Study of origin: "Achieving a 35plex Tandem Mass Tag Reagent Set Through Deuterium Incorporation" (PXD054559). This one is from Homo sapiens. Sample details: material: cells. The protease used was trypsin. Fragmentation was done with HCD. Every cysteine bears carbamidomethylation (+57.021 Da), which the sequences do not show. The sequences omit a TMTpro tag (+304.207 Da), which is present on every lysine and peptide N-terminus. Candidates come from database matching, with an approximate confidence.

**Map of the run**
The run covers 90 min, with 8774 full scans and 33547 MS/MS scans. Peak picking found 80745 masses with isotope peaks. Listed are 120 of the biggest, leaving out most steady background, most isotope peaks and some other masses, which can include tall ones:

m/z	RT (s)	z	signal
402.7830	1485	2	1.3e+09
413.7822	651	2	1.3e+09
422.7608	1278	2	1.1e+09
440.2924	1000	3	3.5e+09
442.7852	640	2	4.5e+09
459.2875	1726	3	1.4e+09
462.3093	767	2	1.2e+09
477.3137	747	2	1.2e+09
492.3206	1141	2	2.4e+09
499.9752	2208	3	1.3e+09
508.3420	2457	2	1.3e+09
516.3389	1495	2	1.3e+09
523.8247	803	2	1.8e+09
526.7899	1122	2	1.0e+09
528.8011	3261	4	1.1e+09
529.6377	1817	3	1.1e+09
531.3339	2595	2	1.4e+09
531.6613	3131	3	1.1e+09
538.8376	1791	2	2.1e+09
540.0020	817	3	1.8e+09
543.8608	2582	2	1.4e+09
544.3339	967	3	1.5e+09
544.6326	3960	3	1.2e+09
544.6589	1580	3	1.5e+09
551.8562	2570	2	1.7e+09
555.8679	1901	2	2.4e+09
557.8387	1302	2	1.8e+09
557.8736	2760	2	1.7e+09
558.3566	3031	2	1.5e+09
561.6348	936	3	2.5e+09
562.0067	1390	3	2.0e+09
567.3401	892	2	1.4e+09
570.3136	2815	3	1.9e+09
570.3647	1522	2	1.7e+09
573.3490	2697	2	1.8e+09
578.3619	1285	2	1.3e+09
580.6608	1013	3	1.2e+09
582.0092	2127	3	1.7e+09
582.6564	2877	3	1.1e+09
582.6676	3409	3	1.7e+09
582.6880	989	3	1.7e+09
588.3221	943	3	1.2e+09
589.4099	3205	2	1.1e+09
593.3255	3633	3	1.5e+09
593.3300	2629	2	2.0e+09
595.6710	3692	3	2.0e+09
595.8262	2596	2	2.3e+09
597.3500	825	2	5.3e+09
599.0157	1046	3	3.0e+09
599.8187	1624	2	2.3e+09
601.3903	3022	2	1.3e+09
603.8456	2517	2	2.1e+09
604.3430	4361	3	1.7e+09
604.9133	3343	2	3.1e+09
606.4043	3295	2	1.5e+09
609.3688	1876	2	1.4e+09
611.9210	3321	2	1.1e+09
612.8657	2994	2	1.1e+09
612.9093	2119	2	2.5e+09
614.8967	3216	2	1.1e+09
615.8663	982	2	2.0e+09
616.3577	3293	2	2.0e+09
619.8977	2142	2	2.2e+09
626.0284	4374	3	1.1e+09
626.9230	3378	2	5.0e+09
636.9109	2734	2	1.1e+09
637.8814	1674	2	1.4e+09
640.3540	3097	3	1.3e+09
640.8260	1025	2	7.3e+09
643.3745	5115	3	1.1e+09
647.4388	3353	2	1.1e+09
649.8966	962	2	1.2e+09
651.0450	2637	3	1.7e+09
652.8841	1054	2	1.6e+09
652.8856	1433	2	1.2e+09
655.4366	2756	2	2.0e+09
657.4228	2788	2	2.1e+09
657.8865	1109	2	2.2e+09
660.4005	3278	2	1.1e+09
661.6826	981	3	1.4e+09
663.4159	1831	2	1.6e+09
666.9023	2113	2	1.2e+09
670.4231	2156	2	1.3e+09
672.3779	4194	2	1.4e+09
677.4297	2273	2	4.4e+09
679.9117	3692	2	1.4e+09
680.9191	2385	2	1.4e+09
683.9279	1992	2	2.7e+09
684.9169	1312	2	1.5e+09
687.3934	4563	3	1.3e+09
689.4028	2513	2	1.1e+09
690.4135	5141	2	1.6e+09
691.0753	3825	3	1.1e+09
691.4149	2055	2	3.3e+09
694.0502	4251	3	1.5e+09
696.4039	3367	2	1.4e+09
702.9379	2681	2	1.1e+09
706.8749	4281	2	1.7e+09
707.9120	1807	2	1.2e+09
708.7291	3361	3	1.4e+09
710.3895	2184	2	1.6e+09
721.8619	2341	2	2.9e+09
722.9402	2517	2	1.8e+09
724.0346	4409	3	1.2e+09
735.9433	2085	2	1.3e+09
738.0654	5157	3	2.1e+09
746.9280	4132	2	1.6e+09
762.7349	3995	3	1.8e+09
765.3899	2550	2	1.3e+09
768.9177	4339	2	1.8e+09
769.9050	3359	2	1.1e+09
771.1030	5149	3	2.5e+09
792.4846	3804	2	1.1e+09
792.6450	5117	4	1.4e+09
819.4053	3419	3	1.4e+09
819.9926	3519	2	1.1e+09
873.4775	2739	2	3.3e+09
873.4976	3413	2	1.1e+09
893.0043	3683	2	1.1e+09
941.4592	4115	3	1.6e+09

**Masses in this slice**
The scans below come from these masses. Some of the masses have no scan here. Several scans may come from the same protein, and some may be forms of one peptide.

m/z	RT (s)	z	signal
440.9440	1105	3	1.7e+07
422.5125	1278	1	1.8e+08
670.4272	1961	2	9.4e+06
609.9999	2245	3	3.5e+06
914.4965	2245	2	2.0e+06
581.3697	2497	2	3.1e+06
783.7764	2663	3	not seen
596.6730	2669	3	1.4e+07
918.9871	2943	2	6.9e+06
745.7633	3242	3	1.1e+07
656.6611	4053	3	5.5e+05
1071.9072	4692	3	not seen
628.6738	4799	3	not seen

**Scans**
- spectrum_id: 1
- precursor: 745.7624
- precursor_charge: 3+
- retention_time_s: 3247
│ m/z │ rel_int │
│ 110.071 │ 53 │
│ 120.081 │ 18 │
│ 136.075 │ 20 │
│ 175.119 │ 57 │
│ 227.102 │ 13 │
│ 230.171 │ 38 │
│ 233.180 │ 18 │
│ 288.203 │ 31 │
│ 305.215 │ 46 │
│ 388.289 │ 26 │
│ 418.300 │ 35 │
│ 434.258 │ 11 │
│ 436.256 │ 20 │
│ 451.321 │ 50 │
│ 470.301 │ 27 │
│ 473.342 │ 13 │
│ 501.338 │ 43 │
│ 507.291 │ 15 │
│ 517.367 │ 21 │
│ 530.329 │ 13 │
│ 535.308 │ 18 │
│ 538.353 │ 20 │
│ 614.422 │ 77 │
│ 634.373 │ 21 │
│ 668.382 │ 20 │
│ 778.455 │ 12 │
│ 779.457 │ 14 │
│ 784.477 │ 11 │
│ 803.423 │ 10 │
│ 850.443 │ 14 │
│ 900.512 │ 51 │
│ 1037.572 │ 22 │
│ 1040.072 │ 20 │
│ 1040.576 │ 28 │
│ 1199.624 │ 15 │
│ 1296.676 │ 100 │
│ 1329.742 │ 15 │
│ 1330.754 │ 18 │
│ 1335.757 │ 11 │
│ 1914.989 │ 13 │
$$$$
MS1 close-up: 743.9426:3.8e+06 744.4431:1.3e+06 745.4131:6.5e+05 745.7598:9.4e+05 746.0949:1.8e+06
Interpretation: MAKPPSDIQEIELR
How sure: 0.99
Annotated peaks: 175.119 -> y1; 288.203 -> y2; 530.329 -> y4; 900.512 -> y7; 1199.624 -> y10; 1296.676 -> y11; 436.256 -> b1; 507.291 -> b2; 470.301 -> b3(2+); 1335.757 -> b7; 668.382 -> b7(2+); 305.215 -> tag ion

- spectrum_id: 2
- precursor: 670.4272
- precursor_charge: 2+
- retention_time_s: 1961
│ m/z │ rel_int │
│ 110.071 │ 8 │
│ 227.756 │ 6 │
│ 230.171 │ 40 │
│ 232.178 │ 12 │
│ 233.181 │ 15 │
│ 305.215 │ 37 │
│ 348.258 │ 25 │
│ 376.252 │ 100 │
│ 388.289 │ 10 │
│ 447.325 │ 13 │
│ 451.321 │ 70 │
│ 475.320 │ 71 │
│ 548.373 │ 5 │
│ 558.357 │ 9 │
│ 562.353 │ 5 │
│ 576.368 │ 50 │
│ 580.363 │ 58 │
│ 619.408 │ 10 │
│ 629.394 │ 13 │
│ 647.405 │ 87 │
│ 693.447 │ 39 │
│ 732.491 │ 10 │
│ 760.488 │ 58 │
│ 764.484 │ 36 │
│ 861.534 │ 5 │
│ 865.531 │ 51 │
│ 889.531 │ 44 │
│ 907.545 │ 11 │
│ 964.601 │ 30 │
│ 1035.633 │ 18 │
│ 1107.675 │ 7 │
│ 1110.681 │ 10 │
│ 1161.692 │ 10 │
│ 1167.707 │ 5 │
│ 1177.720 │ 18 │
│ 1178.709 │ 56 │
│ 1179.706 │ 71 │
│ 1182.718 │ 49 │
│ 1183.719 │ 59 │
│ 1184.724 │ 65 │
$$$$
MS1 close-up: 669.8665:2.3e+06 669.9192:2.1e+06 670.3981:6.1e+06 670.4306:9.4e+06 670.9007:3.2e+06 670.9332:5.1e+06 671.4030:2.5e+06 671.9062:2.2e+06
Interpretation: AVTAIEK
How sure: 0.99
Annotated peaks: 451.321 -> y1; 580.363 -> y2; 693.447 -> y3; 764.484 -> y4; 865.531 -> y5; 964.601 -> y6; 376.252 -> b1; 475.320 -> b2; 576.368 -> b3; 647.405 -> b4; 760.488 -> b5; 889.531 -> b6; 562.353 -> y2-H2O; 558.357 -> b3-H2O; 629.394 -> b4-H2O; 348.258 -> a1; 447.325 -> a2; 548.373 -> a3; 619.408 -> a4; 732.491 -> a5; 861.534 -> a6; 305.215 -> tag ion

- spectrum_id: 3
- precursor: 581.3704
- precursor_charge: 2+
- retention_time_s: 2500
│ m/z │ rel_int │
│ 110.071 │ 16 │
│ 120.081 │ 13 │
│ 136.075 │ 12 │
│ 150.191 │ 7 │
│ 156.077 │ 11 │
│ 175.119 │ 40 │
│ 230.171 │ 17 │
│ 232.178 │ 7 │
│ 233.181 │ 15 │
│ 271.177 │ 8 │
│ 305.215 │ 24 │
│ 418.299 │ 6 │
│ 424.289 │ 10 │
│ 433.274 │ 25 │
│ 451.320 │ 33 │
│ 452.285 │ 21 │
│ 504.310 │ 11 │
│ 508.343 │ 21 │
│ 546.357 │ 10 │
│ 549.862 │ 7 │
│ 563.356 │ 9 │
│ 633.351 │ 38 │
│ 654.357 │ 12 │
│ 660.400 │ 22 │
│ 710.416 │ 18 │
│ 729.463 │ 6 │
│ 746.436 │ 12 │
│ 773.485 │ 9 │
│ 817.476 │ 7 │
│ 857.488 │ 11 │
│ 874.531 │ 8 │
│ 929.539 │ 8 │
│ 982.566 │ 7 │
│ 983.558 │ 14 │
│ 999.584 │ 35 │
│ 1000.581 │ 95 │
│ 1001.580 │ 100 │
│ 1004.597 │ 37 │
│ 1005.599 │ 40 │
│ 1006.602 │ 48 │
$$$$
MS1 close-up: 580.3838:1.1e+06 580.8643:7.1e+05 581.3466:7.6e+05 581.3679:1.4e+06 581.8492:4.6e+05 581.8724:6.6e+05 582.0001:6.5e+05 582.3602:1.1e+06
Interpretation: QLNLTIR
How sure: 0.90
Annotated peaks: 175.119 -> y1; 729.463 -> y6; 433.274 -> b1; 546.357 -> b2; 660.400 -> b3; 773.485 -> b4; 874.531 -> b5; 271.177 -> y2-NH3; 305.215 -> tag ion

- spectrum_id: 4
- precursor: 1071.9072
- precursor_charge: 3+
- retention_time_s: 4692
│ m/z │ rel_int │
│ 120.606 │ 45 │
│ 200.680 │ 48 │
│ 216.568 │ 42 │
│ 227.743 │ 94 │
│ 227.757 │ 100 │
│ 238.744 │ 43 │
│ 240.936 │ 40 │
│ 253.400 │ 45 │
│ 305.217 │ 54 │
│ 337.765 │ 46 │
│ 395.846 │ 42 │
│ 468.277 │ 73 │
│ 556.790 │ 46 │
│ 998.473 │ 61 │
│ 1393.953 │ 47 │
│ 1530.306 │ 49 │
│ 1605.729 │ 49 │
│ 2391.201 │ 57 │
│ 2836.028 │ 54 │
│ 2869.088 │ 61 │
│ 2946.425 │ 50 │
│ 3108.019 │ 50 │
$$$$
Interpretation: unknown

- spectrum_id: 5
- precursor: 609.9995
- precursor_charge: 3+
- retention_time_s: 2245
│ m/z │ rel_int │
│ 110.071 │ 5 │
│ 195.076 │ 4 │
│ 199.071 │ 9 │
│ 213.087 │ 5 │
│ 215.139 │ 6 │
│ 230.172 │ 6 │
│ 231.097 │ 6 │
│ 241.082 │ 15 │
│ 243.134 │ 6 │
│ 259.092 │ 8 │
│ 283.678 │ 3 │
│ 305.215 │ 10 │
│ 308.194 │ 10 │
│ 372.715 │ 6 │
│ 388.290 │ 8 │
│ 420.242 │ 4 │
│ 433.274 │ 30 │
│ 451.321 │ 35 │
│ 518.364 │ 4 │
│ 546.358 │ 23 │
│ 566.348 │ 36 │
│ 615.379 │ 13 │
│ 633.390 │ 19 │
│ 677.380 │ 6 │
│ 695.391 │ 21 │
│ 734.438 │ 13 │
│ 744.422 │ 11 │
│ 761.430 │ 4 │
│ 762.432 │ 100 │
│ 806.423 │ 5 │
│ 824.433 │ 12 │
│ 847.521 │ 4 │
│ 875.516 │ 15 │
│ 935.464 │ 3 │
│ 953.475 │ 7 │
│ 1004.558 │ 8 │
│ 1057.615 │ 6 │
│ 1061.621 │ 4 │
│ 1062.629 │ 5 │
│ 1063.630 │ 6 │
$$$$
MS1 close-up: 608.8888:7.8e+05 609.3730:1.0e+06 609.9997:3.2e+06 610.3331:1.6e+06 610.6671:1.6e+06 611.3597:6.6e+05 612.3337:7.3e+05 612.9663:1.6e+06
Interpretation: QLSEIEEEDK
How sure: 0.99
Annotated peaks: 451.321 -> y1; 566.348 -> y2; 283.678 -> y2(2+); 695.391 -> y3; 824.433 -> y4; 953.475 -> y5; 433.274 -> b1; 546.358 -> b2; 633.390 -> b3; 762.432 -> b4; 875.516 -> b5; 1004.558 -> b6; 677.380 -> y3-H2O; 806.423 -> y4-H2O; 935.464 -> y5-H2O; 615.379 -> b3-H2O; 744.422 -> b4-H2O; 518.364 -> a2; 734.438 -> a4; 847.521 -> a5; 215.139 -> int EI-CO; 231.097 -> int EE-CO; 241.082 -> int EE-H2O; 243.134 -> int EI; 259.092 -> int EE; 305.215 -> tag ion

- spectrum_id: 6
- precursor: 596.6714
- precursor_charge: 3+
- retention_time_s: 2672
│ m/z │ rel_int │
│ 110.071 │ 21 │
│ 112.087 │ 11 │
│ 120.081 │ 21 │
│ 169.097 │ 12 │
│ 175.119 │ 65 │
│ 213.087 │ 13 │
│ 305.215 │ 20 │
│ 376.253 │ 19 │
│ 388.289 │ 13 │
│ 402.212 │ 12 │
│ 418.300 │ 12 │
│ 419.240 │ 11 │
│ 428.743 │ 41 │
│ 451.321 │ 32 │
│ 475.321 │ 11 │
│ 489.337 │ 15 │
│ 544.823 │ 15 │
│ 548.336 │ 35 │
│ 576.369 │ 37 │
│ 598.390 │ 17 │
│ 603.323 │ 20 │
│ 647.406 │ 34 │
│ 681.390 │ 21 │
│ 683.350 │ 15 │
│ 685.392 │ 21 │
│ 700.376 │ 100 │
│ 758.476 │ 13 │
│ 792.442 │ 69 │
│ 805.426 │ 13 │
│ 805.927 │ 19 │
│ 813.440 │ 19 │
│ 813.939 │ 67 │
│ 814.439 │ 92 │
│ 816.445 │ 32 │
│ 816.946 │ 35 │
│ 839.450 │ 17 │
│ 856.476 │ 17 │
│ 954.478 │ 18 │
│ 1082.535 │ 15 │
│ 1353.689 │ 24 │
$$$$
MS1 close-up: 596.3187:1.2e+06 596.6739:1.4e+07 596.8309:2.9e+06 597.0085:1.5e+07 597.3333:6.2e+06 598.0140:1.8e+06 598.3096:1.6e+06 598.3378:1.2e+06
Interpretation: IGTLQDRPPSPFR
How sure: 0.90
Annotated peaks: 175.119 -> y1; 419.240 -> y3; 603.323 -> y5; 700.376 -> y6; 856.476 -> y7; 428.743 -> y7(2+); 418.300 -> b1; 475.321 -> b2; 576.369 -> b3; 544.823 -> b7(2+); 685.392 -> b10(2+); 402.212 -> y3-NH3; 683.350 -> y6-NH3; 839.450 -> y7-NH3; 954.478 -> y8-NH3; 1082.535 -> y9-NH3; 1353.689 -> y12-NH3; 112.087 -> imm R-NH3; 120.081 -> imm F; 305.215 -> tag ion

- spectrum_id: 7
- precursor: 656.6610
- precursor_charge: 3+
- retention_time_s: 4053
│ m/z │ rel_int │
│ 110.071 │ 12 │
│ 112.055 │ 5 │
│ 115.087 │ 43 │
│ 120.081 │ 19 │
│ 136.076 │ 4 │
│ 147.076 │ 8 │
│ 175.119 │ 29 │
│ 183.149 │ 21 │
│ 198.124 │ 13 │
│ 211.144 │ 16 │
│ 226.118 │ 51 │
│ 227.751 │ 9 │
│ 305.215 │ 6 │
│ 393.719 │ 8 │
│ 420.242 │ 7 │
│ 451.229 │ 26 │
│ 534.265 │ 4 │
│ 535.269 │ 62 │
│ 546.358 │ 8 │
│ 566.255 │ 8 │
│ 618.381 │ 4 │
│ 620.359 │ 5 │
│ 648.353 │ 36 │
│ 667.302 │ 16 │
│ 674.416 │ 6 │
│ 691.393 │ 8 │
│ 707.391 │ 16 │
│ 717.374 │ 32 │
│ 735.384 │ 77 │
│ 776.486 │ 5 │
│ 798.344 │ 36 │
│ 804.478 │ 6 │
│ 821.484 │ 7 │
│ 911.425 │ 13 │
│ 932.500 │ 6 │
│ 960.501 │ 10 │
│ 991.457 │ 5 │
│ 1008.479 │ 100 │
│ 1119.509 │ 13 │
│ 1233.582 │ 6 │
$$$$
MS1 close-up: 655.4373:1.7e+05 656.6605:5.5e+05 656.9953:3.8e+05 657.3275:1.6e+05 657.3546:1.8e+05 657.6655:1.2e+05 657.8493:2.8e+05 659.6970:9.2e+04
Interpretation: DDLSPQPLMTDFER
How sure: 0.99
Annotated peaks: 175.119 -> y1; 451.229 -> y3; 226.118 -> y3(2+); 566.255 -> y4; 667.302 -> y5; 798.344 -> y6; 911.425 -> y7; 1008.479 -> y8; 1233.582 -> y10; 420.242 -> b1; 535.269 -> b2; 648.353 -> b3; 735.384 -> b4; 960.501 -> b6; 991.457 -> y8-NH3; 1119.509 -> y9-NH3; 717.374 -> b4-H2O; 620.359 -> a3; 707.391 -> a4; 932.500 -> a6; 183.149 -> int PL-CO; 211.144 -> int PL; 120.081 -> imm F; 305.215 -> tag ion

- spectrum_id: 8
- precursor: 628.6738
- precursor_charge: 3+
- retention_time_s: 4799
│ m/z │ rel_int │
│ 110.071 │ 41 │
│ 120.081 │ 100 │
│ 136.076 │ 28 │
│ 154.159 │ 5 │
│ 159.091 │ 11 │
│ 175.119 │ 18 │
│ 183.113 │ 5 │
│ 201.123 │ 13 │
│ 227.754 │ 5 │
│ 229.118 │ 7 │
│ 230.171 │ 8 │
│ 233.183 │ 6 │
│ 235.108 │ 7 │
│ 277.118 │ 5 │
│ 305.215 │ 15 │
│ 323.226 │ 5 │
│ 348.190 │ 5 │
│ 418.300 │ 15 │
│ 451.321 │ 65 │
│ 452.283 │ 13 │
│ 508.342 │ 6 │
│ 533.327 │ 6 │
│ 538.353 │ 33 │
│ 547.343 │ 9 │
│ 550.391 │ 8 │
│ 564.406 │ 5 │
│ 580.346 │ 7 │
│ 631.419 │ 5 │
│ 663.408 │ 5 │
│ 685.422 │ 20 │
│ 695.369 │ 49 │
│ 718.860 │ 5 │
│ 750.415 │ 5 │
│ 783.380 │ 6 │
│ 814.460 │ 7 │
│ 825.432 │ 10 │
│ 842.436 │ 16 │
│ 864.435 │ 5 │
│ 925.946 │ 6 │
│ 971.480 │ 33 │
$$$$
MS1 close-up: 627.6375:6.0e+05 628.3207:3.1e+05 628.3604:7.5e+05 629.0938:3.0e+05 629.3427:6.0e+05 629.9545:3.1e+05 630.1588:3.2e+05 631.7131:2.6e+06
Interpretation: FQDFEVEFSK
How sure: 0.99
Annotated peaks: 451.321 -> y1; 538.353 -> y2; 685.422 -> y3; 814.460 -> y4; 452.283 -> b1; 580.346 -> b2; 695.369 -> b3; 842.436 -> b4; 971.480 -> b5; 201.123 -> int EV-CO; 229.118 -> int EV; 235.108 -> int FS; 277.118 -> int FE; 120.081 -> imm F; 305.215 -> tag ion

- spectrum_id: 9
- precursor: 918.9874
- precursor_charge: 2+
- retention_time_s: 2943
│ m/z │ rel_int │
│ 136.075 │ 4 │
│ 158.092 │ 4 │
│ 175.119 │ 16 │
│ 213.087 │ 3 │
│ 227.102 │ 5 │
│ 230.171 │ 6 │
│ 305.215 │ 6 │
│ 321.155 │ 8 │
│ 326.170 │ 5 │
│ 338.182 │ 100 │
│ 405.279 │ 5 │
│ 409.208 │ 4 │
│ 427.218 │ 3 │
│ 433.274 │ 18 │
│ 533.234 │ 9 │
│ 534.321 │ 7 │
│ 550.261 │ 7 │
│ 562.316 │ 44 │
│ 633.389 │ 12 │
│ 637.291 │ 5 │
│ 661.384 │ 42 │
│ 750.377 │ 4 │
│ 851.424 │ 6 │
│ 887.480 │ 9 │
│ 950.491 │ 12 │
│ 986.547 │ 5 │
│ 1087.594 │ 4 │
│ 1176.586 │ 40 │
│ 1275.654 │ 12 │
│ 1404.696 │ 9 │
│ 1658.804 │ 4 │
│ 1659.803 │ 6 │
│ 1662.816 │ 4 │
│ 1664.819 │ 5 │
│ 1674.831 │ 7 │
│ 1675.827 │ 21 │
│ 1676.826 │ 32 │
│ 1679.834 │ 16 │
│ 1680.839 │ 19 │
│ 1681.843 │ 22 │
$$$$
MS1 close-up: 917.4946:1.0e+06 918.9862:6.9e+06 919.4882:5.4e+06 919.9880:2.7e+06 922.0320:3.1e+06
Interpretation: QEVPEVTLSPDYR
How sure: 0.99
Annotated peaks: 175.119 -> y1; 338.182 -> y2; 550.261 -> y4; 637.291 -> y5; 750.377 -> y6; 851.424 -> y7; 950.491 -> y8; 1176.586 -> y10; 1275.654 -> y11; 1404.696 -> y12; 433.274 -> b1; 562.316 -> b2; 661.384 -> b3; 887.480 -> b5; 986.547 -> b6; 1087.594 -> b7; 158.092 -> y1-NH3; 321.155 -> y2-NH3; 533.234 -> y4-NH3; 405.279 -> a1; 534.321 -> a2; 633.389 -> a3; 213.087 -> int PD; 227.102 -> int PE; 326.170 -> int EVP; 427.218 -> int PEVT; 136.075 -> imm Y; 305.215 -> tag ion

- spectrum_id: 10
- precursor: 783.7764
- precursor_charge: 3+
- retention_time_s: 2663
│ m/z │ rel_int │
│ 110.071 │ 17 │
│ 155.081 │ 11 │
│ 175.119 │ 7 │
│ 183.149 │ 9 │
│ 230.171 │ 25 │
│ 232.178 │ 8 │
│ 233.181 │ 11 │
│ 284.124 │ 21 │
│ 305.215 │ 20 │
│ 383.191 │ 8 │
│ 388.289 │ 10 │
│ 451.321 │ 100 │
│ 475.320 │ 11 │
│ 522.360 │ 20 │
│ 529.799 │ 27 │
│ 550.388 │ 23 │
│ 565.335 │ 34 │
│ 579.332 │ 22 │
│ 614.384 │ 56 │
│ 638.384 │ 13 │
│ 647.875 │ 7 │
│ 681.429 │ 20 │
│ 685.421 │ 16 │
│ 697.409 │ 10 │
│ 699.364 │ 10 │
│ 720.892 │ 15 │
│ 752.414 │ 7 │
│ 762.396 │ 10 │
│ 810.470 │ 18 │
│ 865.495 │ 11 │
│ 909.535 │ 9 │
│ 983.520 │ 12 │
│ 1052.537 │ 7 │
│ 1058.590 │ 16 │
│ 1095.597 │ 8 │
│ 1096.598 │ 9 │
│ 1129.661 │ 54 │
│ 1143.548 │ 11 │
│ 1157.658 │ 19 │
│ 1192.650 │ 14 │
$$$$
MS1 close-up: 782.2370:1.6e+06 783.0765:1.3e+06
Interpretation: RTEGVGPGVPGEVEMVK
How sure: 0.99
Annotated peaks: 451.321 -> y1; 550.388 -> y2; 681.429 -> y3; 810.470 -> y4; 909.535 -> y5; 1095.597 -> y7; 1192.650 -> y8; 1058.590 -> b8; 529.799 -> b8(2+); 1157.658 -> b9; 579.332 -> b9(2+); 720.892 -> b12(2+); 1129.661 -> a9; 284.124 -> int PGE; 383.191 -> int VPGE; 305.215 -> tag ion; 1096.598 -> y7 M+1

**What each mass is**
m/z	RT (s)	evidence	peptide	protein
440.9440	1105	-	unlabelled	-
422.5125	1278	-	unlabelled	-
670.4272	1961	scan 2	AVTAIEK	SYNE2
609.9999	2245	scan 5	QLSEIEEEDK	SYNE2
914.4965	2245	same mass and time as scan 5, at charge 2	QLSEIEEEDK	SYNE2
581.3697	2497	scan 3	QLNLTIR	VPS13D
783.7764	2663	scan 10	RTEGVGPGVPGEVEMVK	MAPK3
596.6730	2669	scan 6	IGTLQDRPPSPFR	PHLDB1
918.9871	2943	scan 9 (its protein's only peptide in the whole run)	QEVPEVTLSPDYR	PLEKHG4 (rests on one peptide)
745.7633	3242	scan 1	MAKPPSDIQEIELR	SYNE2
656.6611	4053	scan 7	DDLSPQPLMTDFER	VPS13D
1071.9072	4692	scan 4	unlabelled	-
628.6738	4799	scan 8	FQDFEVEFSK	VPS13D

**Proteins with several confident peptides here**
- Scans 1, 2 and 5: 3 peptides of Nesprin-2 (SYNE2, Q8WXH0). These scans cover residues 2028-2037, 3208-3214 and 6579-6592 of its 6885 residues.
- Scans 3, 7 and 8: 3 peptides of Intermembrane lipid transfer protein VPS13D (VPS13D, Q5THJ4). These scans cover residues 1135-1148, 1647-1656 and 3261-3267 of its 4388 residues.